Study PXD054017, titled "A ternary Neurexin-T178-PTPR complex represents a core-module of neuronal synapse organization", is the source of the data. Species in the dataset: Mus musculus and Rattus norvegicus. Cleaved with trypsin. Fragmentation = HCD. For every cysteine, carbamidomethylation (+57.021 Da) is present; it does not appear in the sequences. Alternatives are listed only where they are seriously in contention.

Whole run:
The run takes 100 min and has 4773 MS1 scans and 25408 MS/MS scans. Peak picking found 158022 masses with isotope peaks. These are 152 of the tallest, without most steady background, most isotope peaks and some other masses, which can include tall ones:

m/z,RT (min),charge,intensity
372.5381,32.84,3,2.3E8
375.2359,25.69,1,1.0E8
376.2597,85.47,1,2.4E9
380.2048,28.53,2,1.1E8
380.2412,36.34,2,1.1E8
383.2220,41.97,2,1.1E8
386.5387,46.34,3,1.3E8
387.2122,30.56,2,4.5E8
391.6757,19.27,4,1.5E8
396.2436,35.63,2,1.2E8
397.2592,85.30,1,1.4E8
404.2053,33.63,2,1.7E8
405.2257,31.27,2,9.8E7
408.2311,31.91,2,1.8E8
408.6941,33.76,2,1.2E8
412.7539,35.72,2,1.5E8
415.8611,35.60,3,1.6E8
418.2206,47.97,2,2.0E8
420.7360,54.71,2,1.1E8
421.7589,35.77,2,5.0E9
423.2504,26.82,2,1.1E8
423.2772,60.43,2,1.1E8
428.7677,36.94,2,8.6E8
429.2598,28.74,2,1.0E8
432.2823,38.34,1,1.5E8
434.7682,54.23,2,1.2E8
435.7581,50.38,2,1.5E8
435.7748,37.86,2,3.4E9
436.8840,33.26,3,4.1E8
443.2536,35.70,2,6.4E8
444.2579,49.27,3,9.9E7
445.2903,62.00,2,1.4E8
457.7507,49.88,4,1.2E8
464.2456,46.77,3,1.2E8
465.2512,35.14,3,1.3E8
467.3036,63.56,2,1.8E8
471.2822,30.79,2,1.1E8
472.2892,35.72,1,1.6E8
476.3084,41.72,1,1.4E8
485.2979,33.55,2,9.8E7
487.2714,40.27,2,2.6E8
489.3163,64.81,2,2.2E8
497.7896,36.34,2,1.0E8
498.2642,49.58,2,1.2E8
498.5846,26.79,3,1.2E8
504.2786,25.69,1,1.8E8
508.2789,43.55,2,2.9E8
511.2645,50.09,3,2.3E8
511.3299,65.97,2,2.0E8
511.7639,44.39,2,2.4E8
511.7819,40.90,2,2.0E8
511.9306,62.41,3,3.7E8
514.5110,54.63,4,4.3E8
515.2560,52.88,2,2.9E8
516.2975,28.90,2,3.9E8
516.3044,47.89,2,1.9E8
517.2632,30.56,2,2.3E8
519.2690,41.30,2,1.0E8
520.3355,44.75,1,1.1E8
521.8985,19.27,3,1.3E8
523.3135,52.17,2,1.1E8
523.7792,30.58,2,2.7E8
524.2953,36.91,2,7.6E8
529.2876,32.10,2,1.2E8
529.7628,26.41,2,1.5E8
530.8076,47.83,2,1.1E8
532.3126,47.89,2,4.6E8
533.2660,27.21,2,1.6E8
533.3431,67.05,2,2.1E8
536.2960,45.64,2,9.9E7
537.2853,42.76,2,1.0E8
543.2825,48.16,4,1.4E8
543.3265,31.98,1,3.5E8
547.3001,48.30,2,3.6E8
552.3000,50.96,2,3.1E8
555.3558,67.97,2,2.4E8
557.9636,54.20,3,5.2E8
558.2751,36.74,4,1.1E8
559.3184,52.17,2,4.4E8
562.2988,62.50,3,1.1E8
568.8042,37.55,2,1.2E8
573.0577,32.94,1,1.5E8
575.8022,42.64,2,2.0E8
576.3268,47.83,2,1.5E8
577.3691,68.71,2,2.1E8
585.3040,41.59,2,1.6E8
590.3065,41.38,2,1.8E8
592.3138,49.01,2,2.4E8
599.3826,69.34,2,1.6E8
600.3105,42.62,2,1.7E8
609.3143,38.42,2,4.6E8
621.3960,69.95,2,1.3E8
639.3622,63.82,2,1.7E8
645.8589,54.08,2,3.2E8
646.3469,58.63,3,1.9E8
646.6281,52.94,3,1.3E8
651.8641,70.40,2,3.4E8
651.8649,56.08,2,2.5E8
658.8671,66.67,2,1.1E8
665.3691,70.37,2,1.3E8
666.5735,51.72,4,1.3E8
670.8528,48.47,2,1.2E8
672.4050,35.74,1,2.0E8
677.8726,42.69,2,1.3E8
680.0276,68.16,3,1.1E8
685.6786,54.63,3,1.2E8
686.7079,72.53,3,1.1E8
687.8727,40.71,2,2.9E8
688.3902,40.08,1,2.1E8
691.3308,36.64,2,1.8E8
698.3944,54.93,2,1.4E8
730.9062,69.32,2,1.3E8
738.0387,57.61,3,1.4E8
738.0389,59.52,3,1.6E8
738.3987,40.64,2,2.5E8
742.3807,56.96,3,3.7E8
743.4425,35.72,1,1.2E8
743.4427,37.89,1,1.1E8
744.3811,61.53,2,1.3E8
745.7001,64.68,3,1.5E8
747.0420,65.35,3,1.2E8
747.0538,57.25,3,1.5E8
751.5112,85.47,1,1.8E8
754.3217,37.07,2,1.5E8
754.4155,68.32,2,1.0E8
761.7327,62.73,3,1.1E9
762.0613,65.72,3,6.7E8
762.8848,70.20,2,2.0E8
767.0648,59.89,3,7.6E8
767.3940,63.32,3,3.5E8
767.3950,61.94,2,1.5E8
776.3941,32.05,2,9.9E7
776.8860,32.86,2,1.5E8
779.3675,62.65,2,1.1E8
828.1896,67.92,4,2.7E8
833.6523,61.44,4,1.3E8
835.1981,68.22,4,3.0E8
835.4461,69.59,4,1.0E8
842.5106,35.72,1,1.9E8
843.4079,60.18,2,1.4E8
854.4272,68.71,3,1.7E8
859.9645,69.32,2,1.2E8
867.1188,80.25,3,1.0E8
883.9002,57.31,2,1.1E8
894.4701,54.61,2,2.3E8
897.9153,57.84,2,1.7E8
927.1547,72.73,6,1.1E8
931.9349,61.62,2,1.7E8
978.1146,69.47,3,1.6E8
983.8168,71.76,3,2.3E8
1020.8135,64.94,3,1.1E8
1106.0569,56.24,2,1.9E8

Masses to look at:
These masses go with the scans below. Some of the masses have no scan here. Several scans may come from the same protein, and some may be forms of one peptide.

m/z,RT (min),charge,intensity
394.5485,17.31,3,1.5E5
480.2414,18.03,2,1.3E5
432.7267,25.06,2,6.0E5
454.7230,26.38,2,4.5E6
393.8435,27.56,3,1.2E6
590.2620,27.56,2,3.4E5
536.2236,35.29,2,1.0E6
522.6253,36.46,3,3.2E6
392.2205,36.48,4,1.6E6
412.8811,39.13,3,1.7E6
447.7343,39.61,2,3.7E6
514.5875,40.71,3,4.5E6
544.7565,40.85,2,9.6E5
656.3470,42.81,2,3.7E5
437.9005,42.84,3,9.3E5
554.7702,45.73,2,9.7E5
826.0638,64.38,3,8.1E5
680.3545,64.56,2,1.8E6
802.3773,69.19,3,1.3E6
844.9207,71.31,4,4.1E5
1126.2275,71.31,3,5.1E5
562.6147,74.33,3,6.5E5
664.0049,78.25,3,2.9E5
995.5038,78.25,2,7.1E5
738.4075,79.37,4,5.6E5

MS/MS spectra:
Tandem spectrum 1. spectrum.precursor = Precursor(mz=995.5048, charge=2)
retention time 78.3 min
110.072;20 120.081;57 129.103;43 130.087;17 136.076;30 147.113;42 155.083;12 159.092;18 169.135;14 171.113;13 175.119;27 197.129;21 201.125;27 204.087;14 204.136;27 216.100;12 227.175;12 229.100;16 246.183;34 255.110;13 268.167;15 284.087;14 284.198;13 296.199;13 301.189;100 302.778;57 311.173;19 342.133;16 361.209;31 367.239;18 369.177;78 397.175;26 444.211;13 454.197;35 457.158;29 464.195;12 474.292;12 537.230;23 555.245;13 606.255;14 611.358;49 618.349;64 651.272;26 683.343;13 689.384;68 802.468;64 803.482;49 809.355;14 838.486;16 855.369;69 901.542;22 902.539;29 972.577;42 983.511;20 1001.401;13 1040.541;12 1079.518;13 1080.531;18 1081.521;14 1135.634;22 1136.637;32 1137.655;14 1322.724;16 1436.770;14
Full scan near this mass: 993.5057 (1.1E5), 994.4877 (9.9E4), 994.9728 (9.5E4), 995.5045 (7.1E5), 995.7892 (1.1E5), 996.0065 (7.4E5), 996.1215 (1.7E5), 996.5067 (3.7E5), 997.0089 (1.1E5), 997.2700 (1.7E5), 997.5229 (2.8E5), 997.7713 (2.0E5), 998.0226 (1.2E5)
Top hit: (pyro)-QGDIGTNWYAVLAGSLDVK
Confidence: 99%
Peaks accounted for: 129.103 y1-H2O, 130.087 y1-NH3, 136.076 Imm-Y, 147.113 y1, 159.092 Imm-W, 216.100 internal AGS, 246.183 y2, 284.087 b3, 284.198 internal AVL, 361.209 y3, 369.177 a4, 397.175 b4, 454.197 b5, 464.195 internal NWY, 474.292 y4, 537.230 b6-H2O, 555.245 b6, 618.349 y6, 651.272 b7-H2O, 689.384 y7, 802.468 y8, 855.369 b8, 901.542 y9, 972.577 y10, 1001.401 b9-NH3, 1135.634 y11

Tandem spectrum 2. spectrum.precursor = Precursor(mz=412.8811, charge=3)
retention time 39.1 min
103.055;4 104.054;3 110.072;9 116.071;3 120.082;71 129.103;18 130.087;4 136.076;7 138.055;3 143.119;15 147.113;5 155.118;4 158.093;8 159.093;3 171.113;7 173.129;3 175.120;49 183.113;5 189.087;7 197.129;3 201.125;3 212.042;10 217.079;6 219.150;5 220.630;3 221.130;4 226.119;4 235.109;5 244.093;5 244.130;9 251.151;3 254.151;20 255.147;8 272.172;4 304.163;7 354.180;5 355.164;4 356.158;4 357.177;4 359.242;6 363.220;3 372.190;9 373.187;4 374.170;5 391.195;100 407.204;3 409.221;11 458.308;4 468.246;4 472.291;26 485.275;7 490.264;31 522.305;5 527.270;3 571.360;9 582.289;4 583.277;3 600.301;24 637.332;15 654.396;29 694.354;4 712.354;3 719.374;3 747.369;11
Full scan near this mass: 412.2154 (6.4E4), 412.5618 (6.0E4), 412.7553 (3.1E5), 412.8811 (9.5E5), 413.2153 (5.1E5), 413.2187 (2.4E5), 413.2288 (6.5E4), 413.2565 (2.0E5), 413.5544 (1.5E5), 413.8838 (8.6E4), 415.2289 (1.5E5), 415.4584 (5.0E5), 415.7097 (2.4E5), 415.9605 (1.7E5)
Top hit: KDQLDFVSER
Confidence: 99%
Peaks accounted for: 120.082 Imm-F, 158.093 y1-NH3, 175.120 y1, 226.119 b2-H2O, 244.093 internal DQ, 244.130 b2, 304.163 y2, 354.180 b3-H2O, 355.164 b3-NH3, 357.177 internal DQL, 372.190 b3, 373.187 y3-H2O, 374.170 y3-NH3, 391.195 y3, 407.204 precursor-NH3³⁺, 468.246 b4-NH3, 485.275 b4, 490.264 y4, 582.289 b5-H2O, 583.277 b5-NH3, 600.301 b5, 637.332 y5, 719.374 a6, 747.369 b6

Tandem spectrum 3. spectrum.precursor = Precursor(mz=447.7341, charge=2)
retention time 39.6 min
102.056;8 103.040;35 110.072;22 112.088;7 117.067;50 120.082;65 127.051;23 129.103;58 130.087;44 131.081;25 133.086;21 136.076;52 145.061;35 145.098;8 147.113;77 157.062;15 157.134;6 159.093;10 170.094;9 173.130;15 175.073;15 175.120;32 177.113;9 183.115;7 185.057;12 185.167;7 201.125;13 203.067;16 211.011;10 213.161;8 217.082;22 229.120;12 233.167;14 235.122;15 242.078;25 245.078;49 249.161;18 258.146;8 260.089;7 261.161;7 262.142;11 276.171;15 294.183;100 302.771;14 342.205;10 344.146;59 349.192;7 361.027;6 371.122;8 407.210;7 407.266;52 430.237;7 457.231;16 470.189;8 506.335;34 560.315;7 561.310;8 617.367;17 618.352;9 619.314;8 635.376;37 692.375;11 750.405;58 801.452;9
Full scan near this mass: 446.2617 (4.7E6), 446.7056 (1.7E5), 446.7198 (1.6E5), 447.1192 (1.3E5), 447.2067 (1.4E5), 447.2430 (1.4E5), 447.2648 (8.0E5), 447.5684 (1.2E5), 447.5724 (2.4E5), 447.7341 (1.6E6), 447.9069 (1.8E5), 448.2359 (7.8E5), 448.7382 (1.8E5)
Top hit: GSDEVLFK
Confidence: 99%
Peaks accounted for: 102.056 Imm-E, 117.067 a2, 120.082 Imm-F, 127.051 b2-H2O, 129.103 y1-H2O, 130.087 y1-NH3, 145.061 b2, 147.113 y1, 175.073 internal SD-CO, 185.057 internal SD-H2O, 185.167 internal VL-CO, 201.125 internal EV-CO, 203.067 internal SD, 213.161 internal VL, 217.082 internal DE-CO, 229.120 internal EV, 233.167 internal LF-CO, 242.078 b3-H2O, 245.078 internal DE, 260.089 b3, 261.161 internal LF, 276.171 y2-H2O, 294.183 y2, 342.205 internal EVL, 344.146 internal DEV, 371.122 b4-H2O, 407.266 y3, 457.231 internal DEVL, 470.189 b5-H2O, 506.335 y4, 617.367 y5-H2O, 618.352 y5-NH3, 635.376 y5, 750.405 y6

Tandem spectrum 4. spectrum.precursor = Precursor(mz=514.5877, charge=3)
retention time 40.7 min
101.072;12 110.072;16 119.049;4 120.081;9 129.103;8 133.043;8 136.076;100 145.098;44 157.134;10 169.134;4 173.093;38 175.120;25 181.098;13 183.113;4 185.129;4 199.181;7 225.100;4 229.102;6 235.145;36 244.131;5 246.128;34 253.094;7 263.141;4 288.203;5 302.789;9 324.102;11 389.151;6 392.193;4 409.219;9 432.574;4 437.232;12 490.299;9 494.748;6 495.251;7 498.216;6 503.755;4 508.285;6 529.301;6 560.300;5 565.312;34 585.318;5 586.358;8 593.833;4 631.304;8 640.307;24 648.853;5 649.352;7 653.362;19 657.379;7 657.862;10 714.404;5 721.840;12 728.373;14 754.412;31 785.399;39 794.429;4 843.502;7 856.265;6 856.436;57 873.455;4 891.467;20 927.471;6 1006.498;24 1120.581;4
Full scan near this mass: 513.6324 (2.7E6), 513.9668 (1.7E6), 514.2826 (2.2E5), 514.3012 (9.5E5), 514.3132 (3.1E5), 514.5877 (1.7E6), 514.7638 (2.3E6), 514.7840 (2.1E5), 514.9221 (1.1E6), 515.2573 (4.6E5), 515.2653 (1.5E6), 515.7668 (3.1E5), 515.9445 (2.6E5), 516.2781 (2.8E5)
Top hit: VYCIDHTYTTIR
Confidence: 99%
Peaks accounted for: 110.072 Imm-H, 133.043 Imm-C(cam), 136.076 Imm-Y, 175.120 y1, 225.100 internal DH-CO, 235.145 a2, 253.094 internal DH, 263.141 b2, 288.203 y2, 324.102 internal YC, 389.151 internal CID, 437.232 y7-H2O²⁺, 490.299 y4, 494.748 y8-H2O²⁺, 495.251 y8-H2O²⁺+i, 503.755 y8²⁺, 560.300 y9²⁺, 631.304 y10-H2O²⁺, 640.307 y10²⁺, 653.362 y5, 721.840 y11²⁺, 754.412 y6, 873.455 y7-H2O, 891.467 y7, 1006.498 y8
Likely also present: TAAGYGVFSR, 2+, precursor 514.77. Ions: 173.093 b2, 244.131 b3, 409.219 y3, 508.285 y4, 565.312 y5, 728.373 y6, 785.399 y7, 856.436 y8, 927.471 y9

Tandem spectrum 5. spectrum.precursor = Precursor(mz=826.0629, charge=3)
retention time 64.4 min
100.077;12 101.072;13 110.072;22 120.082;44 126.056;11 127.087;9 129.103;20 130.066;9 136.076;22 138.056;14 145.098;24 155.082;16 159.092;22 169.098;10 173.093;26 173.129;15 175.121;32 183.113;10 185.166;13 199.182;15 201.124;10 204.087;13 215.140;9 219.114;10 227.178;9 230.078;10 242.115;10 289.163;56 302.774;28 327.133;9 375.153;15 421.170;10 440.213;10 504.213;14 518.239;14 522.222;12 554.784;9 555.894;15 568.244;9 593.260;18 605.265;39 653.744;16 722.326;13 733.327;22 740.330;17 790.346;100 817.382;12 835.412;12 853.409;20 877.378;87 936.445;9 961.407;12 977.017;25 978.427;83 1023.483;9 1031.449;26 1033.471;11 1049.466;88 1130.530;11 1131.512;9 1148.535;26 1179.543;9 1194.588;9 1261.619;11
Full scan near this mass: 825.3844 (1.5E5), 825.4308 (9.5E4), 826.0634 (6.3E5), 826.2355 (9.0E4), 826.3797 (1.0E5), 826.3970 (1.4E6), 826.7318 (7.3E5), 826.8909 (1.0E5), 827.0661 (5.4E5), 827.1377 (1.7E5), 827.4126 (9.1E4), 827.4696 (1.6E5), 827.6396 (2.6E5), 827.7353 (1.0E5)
Top hit: ATSDFAFITSSSLVATSGQSNDNR
Confidence: 99%
Peaks accounted for: 101.072 Imm-Q, 120.082 Imm-F, 145.098 a2, 155.082 b2-H2O, 173.093 b2, 173.129 internal SL-CO, 175.121 y1, 183.113 internal SL-H2O, 201.124 internal SL, 215.140 internal IT, 219.114 internal FA, 230.078 internal ND, 242.115 b3-H2O, 289.163 y2, 375.153 b4, 504.213 b5-H2O, 518.239 y4, 522.222 b5, 593.260 b6, 605.265 y5, 722.326 b7-H2O, 733.327 y6, 740.330 b7, 790.346 y7, 853.409 b8, 877.378 y8, 936.445 b9-H2O, 961.407 y9-NH3, 978.427 y9, 1023.483 b10-H2O, 1031.449 y10-H2O, 1049.466 y10, 1130.530 y11-H2O, 1131.512 y11-NH3, 1148.535 y11, 1261.619 y12

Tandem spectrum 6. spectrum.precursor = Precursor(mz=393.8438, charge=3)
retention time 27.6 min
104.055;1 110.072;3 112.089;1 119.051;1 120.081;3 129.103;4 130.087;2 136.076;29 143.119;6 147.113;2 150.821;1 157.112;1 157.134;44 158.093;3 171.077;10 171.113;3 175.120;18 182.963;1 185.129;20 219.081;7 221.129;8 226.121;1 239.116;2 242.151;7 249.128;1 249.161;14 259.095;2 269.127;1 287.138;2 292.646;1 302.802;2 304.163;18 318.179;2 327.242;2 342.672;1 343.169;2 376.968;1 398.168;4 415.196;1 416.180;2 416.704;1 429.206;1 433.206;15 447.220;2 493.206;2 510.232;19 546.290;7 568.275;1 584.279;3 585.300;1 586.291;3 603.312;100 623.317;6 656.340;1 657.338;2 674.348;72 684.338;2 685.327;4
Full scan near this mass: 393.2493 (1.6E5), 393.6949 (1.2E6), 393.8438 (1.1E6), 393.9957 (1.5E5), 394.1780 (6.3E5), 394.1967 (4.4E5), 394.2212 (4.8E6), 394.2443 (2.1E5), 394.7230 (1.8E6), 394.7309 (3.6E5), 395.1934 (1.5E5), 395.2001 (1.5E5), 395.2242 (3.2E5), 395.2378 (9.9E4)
Top hit: DMTFTHEGNK
Confidence: 90%
Peaks accounted for: 104.055 Imm-M, 110.072 Imm-H, 120.081 Imm-F, 129.103 y1-H2O, 130.087 y1-NH3, 147.113 y1, 219.081 a2, 292.646 y5²⁺, 318.179 y3, 343.169 y6²⁺, 416.704 y7²⁺, 429.206 y4-H2O, 447.220 y4, 584.279 y5, 685.327 y6

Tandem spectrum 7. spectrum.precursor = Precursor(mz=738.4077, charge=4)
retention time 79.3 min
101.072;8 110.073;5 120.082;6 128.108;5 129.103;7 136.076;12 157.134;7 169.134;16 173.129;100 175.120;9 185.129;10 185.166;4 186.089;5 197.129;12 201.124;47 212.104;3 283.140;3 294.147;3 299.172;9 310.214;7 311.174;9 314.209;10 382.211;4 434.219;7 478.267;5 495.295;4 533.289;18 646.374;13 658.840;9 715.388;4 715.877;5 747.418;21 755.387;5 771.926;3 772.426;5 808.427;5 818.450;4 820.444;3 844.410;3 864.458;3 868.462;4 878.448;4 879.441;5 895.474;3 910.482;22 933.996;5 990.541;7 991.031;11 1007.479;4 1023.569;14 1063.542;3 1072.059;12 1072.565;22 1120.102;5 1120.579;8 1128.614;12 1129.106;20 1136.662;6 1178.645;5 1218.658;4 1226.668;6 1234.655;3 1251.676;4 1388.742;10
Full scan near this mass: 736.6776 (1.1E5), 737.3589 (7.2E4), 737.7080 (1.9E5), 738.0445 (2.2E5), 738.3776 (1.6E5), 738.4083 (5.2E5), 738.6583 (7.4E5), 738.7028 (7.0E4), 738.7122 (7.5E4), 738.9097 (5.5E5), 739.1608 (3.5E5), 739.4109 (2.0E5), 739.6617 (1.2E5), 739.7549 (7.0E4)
Top hit: TVIANPVLYLNNHIHDILYTIVQMR
Confidence: 99%
Peaks accounted for: 101.072 Imm-Q, 110.073 Imm-H, 136.076 Imm-Y, 157.134 internal IA-CO, 169.134 internal PV-CO, 173.129 a2, 175.120 y1, 185.129 internal IA, 186.089 internal AN, 197.129 internal PV, 201.124 b2, 212.104 internal NP, 283.140 internal ANP, 299.172 internal IAN, 310.214 internal PVL, 311.174 internal NPV, 314.209 b3, 382.211 internal ANPV, 434.219 y3, 533.289 y4, 646.374 y5, 747.418 y6, 868.462 y14-NH3²⁺, 910.482 y7, 933.996 y15²⁺, 990.541 y16²⁺, 1023.569 y8, 1063.542 y17-NH3²⁺, 1072.059 y17²⁺, 1072.565 y17²⁺+i, 1120.102 y18-NH3²⁺, 1128.614 y18²⁺, 1129.106 y18²⁺+i, 1136.662 y9, 1226.668 y20²⁺, 1234.655 y10-NH3, 1251.676 y10, 1388.742 y11

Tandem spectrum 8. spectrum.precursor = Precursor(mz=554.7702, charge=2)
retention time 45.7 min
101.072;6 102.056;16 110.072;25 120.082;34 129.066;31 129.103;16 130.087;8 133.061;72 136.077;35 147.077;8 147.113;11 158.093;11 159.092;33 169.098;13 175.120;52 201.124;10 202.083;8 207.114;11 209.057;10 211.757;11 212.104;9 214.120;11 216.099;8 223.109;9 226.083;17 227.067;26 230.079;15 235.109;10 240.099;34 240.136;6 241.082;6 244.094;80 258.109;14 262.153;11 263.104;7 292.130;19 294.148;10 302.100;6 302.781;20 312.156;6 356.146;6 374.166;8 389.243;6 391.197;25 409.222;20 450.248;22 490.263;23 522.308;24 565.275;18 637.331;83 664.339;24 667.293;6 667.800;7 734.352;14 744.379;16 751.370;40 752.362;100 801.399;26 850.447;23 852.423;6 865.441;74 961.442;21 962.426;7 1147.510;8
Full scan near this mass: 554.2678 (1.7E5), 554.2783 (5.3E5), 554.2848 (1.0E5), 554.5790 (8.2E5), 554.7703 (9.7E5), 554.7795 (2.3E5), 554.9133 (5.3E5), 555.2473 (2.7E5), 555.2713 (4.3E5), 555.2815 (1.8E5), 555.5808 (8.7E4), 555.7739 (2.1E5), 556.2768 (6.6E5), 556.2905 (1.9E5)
Relative to scan 2, this peptide measures about 128.10 Da lighter. Shared peaks include that scan's y1, y3, y4 and y5. Shifted by that mass: that scan's b3 to 244.094 (b2 here).
Top hit: DQLDFVSER
Confidence: 99%
Peaks accounted for: 101.072 Imm-Q, 102.056 Imm-E, 120.082 Imm-F, 158.093 y1-NH3, 175.120 y1, 216.099 a2, 226.083 b2-H2O, 227.067 b2-NH3, 235.109 internal DF-CO, 244.094 b2, 263.104 internal DF, 374.166 y3-NH3, 391.197 y3, 490.263 y4, 637.331 y5, 734.352 y6-H2O, 752.362 y6, 865.441 y7

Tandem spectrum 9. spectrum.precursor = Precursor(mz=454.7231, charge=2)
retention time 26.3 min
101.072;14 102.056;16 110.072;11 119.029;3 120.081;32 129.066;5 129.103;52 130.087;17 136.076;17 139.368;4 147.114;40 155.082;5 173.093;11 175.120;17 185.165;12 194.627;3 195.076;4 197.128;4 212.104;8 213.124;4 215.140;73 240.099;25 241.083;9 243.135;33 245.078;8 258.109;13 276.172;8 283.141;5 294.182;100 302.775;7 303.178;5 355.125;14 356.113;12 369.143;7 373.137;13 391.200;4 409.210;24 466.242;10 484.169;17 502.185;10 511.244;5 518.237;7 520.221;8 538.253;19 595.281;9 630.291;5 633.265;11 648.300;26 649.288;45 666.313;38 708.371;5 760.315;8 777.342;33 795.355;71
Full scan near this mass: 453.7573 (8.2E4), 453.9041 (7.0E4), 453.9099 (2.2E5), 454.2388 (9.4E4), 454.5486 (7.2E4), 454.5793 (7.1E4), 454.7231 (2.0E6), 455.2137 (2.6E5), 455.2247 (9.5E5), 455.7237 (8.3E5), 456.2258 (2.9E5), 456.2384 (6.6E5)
Top hit: IEQEDFK
Confidence: 99%
Peaks accounted for: 101.072 Imm-Q, 102.056 Imm-E, 120.081 Imm-F, 129.103 y1-H2O, 130.087 y1-NH3, 147.114 y1, 215.140 a2, 240.099 internal EQ-H2O, 243.135 b2, 245.078 internal ED, 258.109 internal EQ, 276.172 y2-H2O, 294.182 y2, 355.125 internal QED-H2O, 373.137 internal QED, 391.200 y3-H2O, 409.210 y3, 538.253 y4, 648.300 y5-H2O, 649.288 y5-NH3, 666.313 y5, 777.342 y6-H2O, 795.355 y6

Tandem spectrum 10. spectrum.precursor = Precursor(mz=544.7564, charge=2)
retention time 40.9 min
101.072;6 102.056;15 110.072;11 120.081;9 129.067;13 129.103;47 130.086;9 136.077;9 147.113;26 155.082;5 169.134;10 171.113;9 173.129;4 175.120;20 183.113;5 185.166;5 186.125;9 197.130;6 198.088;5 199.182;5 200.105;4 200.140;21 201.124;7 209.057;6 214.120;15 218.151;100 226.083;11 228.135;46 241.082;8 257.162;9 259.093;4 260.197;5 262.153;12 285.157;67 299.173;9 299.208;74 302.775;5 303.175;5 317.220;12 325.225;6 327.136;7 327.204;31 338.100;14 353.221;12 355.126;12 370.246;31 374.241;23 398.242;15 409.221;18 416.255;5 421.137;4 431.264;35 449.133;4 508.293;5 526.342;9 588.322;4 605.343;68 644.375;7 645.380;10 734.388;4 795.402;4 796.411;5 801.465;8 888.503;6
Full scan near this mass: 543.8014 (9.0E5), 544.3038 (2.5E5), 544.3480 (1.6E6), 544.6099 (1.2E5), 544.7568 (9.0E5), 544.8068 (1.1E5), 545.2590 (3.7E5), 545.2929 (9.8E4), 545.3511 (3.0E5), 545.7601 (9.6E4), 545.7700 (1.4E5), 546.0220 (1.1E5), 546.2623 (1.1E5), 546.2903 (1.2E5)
Top hit: (pyro)-QNEEPVFSR
Confidence: 99%
Peaks accounted for: 101.072 Imm-Q, 102.056 Imm-E, 120.081 Imm-F, 175.120 y1, 198.088 a2, 209.057 b2-NH3, 226.083 b2, 262.153 y2, 303.175 y5²⁺, 327.136 a3, 338.100 b3-NH3, 355.126 b3, 409.221 y3, 508.293 y4, 588.322 y5-NH3, 605.343 y5, 734.388 y6

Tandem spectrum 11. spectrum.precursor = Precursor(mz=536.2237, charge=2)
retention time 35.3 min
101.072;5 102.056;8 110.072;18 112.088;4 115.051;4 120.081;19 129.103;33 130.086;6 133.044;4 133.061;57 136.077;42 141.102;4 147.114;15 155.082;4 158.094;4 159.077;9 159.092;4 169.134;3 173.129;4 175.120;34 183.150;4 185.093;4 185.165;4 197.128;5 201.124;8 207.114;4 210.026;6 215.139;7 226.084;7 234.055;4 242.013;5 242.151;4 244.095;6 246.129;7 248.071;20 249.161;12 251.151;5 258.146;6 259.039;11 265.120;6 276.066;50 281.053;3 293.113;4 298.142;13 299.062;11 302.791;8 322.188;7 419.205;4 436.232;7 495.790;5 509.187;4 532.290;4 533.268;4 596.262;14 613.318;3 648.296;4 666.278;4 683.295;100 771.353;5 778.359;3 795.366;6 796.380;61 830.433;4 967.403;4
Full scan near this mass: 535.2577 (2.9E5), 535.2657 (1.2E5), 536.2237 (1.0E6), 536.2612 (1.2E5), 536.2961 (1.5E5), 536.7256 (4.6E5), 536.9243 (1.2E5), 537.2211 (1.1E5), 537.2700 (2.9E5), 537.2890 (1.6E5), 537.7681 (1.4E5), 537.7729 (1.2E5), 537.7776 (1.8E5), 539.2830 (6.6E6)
Top hit: DCISCNFR
Confidence: 99%
Peaks accounted for: 112.088 Imm-R-NH3, 120.081 Imm-F, 133.044 Imm-C(cam), 158.094 y1-NH3, 173.129 internal IS-CO, 175.120 y1, 201.124 internal IS, 248.071 a2, 276.066 b2, 322.188 y2, 419.205 y3-NH3, 436.232 y3, 509.187 internal SCNF, 596.262 y4, 683.295 y5, 796.380 y6

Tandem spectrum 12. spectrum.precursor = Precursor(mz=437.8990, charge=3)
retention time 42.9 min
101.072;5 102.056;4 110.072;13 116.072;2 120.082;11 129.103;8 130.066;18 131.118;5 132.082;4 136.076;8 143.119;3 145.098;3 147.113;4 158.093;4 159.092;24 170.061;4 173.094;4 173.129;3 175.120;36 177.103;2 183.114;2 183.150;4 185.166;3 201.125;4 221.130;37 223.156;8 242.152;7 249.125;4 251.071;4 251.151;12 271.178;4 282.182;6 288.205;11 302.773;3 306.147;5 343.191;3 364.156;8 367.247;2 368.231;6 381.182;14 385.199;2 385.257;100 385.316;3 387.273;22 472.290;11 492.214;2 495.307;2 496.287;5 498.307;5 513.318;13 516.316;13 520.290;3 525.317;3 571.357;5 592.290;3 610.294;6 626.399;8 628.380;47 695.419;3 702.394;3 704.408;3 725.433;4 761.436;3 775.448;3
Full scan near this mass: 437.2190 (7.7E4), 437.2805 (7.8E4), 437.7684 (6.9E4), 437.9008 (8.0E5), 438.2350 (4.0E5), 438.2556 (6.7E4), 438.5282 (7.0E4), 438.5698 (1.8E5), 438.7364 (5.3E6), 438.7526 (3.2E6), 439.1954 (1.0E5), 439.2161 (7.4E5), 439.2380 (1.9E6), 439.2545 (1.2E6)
Top hit: HLTSGNWEVIR
Confidence: 99%
Peaks accounted for: 102.056 Imm-E, 110.072 Imm-H, 158.093 y1-NH3, 159.092 Imm-W, 175.120 y1, 223.156 a2, 251.151 b2, 271.178 y2-NH3, 288.205 y2, 343.191 y5-NH3²⁺, 387.273 y3, 498.307 y4-H2O, 516.316 y4, 592.290 b6-H2O, 610.294 b6, 702.394 y5
Likely also present: TFGVSPLR, 2+, precursor 438.75. Ions: 249.125 b2, 306.147 b3, 385.257 y3, 472.290 y4, 571.357 y5, 628.380 y6, 775.448 y7

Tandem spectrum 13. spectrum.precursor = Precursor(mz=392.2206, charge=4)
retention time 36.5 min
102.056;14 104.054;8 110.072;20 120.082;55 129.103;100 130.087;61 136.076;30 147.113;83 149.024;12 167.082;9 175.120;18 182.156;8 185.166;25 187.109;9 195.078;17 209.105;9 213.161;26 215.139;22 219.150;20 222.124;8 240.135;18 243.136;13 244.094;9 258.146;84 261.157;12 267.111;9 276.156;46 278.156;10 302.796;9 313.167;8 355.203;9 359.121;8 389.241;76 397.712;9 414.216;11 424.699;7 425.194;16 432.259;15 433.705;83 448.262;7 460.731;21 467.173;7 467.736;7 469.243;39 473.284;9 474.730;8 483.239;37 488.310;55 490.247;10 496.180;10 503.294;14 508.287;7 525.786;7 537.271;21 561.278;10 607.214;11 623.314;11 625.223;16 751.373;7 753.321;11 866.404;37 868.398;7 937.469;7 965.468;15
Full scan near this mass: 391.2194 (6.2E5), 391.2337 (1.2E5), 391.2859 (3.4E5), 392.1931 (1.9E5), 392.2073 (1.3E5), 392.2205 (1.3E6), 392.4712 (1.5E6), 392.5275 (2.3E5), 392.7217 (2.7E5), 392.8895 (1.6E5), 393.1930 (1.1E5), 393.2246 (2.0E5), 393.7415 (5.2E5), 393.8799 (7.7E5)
Top hit: LKEHDQDVLVLEK
Confidence: 99%
Peaks accounted for: 102.056 Imm-E, 110.072 Imm-H, 129.103 y1-H2O, 130.087 y1-NH3, 147.113 y1, 185.166 internal VL-CO, 213.161 internal VL, 215.139 internal LE-CO, 243.136 internal LE, 244.094 internal DQ, 258.146 y2-H2O, 267.111 internal EH, 276.156 y2, 359.121 internal DQD, 389.241 y3, 424.699 b7-H2O²⁺, 425.194 b7-NH3²⁺, 433.705 b7²⁺, 474.730 b8-NH3²⁺, 483.239 b8²⁺, 488.310 y4, 496.180 internal HDQD, 508.287 b4, 623.314 b5, 751.373 b6, 866.404 b7, 965.468 b8

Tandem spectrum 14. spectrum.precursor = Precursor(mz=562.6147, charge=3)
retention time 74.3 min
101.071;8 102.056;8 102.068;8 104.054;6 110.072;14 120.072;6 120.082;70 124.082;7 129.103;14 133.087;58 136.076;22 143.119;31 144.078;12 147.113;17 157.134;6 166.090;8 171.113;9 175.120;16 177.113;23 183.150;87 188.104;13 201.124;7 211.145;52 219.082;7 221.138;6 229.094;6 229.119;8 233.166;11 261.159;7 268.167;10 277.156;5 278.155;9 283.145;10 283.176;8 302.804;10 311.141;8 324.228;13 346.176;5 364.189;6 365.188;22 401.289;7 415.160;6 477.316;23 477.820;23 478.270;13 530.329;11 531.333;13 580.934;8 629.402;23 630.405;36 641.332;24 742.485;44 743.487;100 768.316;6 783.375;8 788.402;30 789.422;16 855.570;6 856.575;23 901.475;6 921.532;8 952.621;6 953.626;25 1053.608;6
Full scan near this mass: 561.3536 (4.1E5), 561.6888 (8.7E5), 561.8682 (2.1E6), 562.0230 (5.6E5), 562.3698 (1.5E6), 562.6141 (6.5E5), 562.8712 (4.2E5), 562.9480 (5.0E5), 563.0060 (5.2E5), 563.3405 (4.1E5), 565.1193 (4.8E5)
Top hit: NNDALDAALFYLSMK
Confidence: 99%
Peaks accounted for: 104.054 Imm-M, 120.082 Imm-F, 129.103 y1-H2O, 136.076 Imm-Y, 147.113 y1, 229.094 b2, 278.155 y2, 346.176 internal YLS-H2O, 364.189 internal YLS, 365.188 y3, 415.160 b4, 478.270 y4, 641.332 y5, 768.316 b8-NH3, 788.402 y6, 901.475 y7
Likely also present: GLPILVELLR, 2+, precursor 561.87. Ions: 171.113 b2, 175.120 y1, 268.167 b3, 401.289 y3, 530.329 y4, 629.402 y5, 742.485 y6, 855.570 y7, 952.621 y8

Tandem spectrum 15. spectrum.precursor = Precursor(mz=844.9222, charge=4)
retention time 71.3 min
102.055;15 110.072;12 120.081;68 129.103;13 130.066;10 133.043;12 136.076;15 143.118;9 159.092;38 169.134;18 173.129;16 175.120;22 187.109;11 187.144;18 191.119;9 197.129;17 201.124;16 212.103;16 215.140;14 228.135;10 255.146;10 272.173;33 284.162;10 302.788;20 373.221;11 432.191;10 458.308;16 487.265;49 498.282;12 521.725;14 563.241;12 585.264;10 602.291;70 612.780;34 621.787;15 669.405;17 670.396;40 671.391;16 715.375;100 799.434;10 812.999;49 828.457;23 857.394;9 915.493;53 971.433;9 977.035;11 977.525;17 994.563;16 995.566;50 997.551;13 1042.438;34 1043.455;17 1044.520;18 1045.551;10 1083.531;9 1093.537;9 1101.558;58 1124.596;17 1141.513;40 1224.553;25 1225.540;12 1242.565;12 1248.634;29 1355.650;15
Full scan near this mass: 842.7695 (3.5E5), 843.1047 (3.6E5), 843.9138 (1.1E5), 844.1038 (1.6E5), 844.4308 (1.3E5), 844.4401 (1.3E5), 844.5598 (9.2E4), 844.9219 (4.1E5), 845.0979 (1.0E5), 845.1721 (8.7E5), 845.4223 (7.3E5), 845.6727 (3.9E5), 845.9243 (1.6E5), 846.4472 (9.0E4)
Top hit: VSETSSHQDAVTICTLGIGTAFGESILDNTPR
Confidence: 90%
Peaks accounted for: 102.055 Imm-E, 110.072 Imm-H, 120.081 Imm-F, 133.043 Imm-C(cam), 173.129 internal VT-CO, 175.120 y1, 187.109 b2, 187.144 internal TI-CO, 197.129 internal TI-H2O, 201.124 internal VT, 215.140 internal TI, 228.135 internal GIG, 255.146 y2-NH3, 272.173 y2, 373.221 y3, 432.191 internal CTLG, 487.265 y4, 521.725 b10²⁺, 585.264 y5-NH3, 602.291 y5, 612.780 b12-H2O²⁺, 621.787 b12²⁺, 715.375 y6, 828.457 y7, 915.493 y8, 1042.438 b10, 1101.558 y10, 1141.513 b11, 1224.553 b12-H2O, 1225.540 b12-NH3, 1242.565 b12, 1248.634 y11, 1355.650 b13

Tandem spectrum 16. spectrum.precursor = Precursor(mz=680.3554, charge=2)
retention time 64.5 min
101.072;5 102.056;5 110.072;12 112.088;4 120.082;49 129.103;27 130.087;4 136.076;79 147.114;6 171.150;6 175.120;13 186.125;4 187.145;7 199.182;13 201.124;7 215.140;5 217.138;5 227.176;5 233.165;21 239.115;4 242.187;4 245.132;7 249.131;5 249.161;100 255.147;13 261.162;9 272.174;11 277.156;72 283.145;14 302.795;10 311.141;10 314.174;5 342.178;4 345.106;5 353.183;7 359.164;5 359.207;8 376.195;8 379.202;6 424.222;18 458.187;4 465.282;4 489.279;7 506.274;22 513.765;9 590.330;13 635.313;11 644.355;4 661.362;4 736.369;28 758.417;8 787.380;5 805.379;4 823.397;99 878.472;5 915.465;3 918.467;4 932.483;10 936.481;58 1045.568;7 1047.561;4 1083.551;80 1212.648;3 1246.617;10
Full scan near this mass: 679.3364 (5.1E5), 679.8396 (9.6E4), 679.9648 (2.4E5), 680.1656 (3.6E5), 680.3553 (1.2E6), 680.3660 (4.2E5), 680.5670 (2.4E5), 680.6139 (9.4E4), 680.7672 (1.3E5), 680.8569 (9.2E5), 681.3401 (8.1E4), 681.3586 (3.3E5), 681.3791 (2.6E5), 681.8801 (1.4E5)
Top hit: IYFLSTEFSPR
Confidence: 99%
Peaks accounted for: 102.056 Imm-E, 112.088 Imm-R-NH3, 120.082 Imm-F, 136.076 Imm-Y, 175.120 y1, 201.124 internal LS, 233.165 internal FL-CO, 249.161 a2, 255.147 y2-NH3, 261.162 internal FL, 272.174 y2, 277.156 b2, 283.145 internal YF-CO, 311.141 internal YF, 342.178 y3-NH3, 359.207 y3, 424.222 b3, 506.274 y4, 635.313 y5, 736.369 y6, 805.379 y7-H2O, 823.397 y7, 918.467 y8-H2O, 936.481 y8, 1083.551 y9, 1246.617 y10

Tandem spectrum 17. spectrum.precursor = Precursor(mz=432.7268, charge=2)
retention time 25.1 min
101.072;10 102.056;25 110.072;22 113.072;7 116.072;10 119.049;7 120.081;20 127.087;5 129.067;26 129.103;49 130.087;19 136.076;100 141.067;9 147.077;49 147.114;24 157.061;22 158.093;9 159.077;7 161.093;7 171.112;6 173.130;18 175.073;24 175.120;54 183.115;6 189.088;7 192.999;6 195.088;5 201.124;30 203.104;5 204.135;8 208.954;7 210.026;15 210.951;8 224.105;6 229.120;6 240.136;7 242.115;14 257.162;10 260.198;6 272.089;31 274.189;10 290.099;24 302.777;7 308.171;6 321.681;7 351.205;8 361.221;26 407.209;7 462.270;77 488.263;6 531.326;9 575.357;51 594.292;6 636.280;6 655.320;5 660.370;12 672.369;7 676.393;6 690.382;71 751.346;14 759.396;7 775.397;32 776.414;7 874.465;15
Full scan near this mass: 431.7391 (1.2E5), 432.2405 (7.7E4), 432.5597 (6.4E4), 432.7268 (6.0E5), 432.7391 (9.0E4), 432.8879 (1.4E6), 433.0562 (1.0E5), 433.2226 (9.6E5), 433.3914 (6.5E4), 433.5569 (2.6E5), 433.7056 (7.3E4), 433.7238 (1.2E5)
Top hit: SSDLTSVR
Confidence: 99%
Peaks accounted for: 147.077 a2, 157.061 b2-H2O, 158.093 y1-NH3, 161.093 internal TS-CO, 175.073 b2, 175.120 y1, 189.088 internal TS, 201.124 internal DL-CO, 229.120 internal DL, 257.162 y2-NH3, 272.089 b3-H2O, 274.189 y2, 290.099 b3, 361.221 y3, 462.270 y4, 575.357 y5, 672.369 y6-H2O, 690.382 y6, 759.396 y7-H2O
Likely also present: YGTTVDEEKVR, 3+, precursor 432.89. Ions: 531.326 y4, 660.370 y5, 775.397 y6, 874.465 y7

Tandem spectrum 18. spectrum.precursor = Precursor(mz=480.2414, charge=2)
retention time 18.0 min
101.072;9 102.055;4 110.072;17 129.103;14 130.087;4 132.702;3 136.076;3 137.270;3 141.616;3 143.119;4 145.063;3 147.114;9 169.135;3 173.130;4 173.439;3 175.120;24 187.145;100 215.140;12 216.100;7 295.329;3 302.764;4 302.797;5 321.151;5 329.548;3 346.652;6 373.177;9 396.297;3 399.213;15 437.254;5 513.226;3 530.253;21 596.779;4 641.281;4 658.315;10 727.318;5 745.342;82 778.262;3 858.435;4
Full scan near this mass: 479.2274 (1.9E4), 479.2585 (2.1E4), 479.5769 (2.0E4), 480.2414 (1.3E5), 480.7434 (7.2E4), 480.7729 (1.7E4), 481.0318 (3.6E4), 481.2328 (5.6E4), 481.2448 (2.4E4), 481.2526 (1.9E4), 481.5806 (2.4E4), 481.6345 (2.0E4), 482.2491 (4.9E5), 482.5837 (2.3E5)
Top hit: TLSQMSHR
Confidence: 99%
Peaks accounted for: 101.072 Imm-Q, 110.072 Imm-H, 175.120 y1, 187.145 a2, 215.140 b2, 216.100 internal SQ, 321.151 y5-NH3²⁺, 373.177 y6²⁺, 399.213 y3, 513.226 y4-NH3, 530.253 y4, 641.281 y5-NH3, 658.315 y5, 745.342 y6, 858.435 y7

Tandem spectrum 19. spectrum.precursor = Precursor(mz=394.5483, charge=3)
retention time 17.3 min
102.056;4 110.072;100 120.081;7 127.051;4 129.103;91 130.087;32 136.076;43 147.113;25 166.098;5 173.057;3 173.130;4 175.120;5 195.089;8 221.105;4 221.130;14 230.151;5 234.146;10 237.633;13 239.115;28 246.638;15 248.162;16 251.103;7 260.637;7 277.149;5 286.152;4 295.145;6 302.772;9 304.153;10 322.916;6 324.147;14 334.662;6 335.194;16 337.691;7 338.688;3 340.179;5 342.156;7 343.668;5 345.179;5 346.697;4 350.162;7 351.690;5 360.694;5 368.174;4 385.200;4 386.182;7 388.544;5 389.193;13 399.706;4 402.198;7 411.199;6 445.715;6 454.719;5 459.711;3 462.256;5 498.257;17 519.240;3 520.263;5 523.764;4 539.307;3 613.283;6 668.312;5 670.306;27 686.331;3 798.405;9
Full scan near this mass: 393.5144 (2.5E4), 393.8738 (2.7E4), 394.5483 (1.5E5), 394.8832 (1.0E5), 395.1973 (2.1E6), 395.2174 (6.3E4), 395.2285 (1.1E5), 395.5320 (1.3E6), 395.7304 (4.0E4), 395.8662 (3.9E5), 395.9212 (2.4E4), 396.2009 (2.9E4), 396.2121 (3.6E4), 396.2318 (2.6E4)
Top hit: ERPHSLVESK
Confidence: 99%
Peaks accounted for: 102.056 a1, 110.072 Imm-H, 129.103 y1-H2O, 130.087 y1-NH3, 147.113 y1, 234.146 y2, 260.637 b4²⁺, 286.152 b2, 295.145 b5-H2O²⁺, 304.153 b5²⁺, 345.179 y3-H2O, 351.690 b6-H2O²⁺, 360.694 b6²⁺, 388.544 precursor-H2O³⁺, 462.256 y4, 520.263 b4
Likely also present: HTFKGDYSTK, 3+, precursor 395.20. Ions: 239.115 b2, 248.162 y2, 335.194 y3, 386.182 b3, 498.257 y4, 613.283 y5, 670.306 y6, 686.331 b6, 798.405 y7

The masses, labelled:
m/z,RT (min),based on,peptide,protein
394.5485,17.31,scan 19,ERPHSLVESK,Entrep2
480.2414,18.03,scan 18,TLSQMSHR,Rapgef4
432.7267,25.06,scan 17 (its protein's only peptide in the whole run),SSDLTSVR,Acbd5 (rests on one peptide)
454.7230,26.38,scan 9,IEQEDFK,Rapgef4
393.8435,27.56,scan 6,DMTFTHEGNK,Rapgef4
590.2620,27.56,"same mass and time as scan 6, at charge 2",DMTFTHEGNK,Rapgef4
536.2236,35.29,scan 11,DCISCNFR,Dpp10
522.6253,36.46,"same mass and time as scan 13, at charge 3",LKEHDQDVLVLEK,Rapgef4
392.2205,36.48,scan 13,LKEHDQDVLVLEK,Rapgef4
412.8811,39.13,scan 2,KDQLDFVSER,Dmxl2
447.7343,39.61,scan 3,GSDEVLFK,Rapgef4
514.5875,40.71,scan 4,VYCIDHTYTTIR,Rapgef4
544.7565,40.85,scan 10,(pyro)-QNEEPVFSR,Dpp10
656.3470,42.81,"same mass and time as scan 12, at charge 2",HLTSGNWEVIR,Dpp10
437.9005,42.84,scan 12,HLTSGNWEVIR,Dpp10
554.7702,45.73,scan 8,DQLDFVSER,Dmxl2
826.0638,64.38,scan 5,ATSDFAFITSSSLVATSGQSNDNR,Dmxl2
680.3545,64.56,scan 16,IYFLSTEFSPR,Dpp10
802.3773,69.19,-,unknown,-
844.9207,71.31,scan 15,VSETSSHQDAVTICTLGIGTAFGESILDNTPR,Rapgef4
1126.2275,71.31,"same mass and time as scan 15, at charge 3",VSETSSHQDAVTICTLGIGTAFGESILDNTPR,Rapgef4
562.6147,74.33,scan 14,NNDALDAALFYLSMK,Dmxl2
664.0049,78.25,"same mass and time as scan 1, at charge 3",(pyro)-QGDIGTNWYAVLAGSLDVK,Rapgef4
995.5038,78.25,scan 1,(pyro)-QGDIGTNWYAVLAGSLDVK,Rapgef4
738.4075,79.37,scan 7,TVIANPVLYLNNHIHDILYTIVQMR,Dmxl2

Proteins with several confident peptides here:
- Scans 1, 3, 4, 6, 9, 13, 15 and 18: 8 peptides of Rap guanine nucleotide exchange factor 4 (Rapgef4, Q9EQZ6, Mus musculus). These scans cover residues 73-123, 138-144, 467-479, 666-685, 930-939 and 998-1005 of its 1011 residues.
- Scans 2, 5, 7, 8 and 14: 5 peptides of Dmx-like 2 (Dmxl2, F1M3W5, Rattus norvegicus). These scans cover residues 1661-1675, 1922-1931, 2214-2238 and 2874-2897 of its 3056 residues.
- Scans 10, 11, 12 and 16: 4 peptides of Inactive dipeptidyl peptidase 10 (Dpp10, Q6Q629, Rattus norvegicus). These scans cover residues 371-379, 417-427, 438-448 and 464-471 of its 796 residues.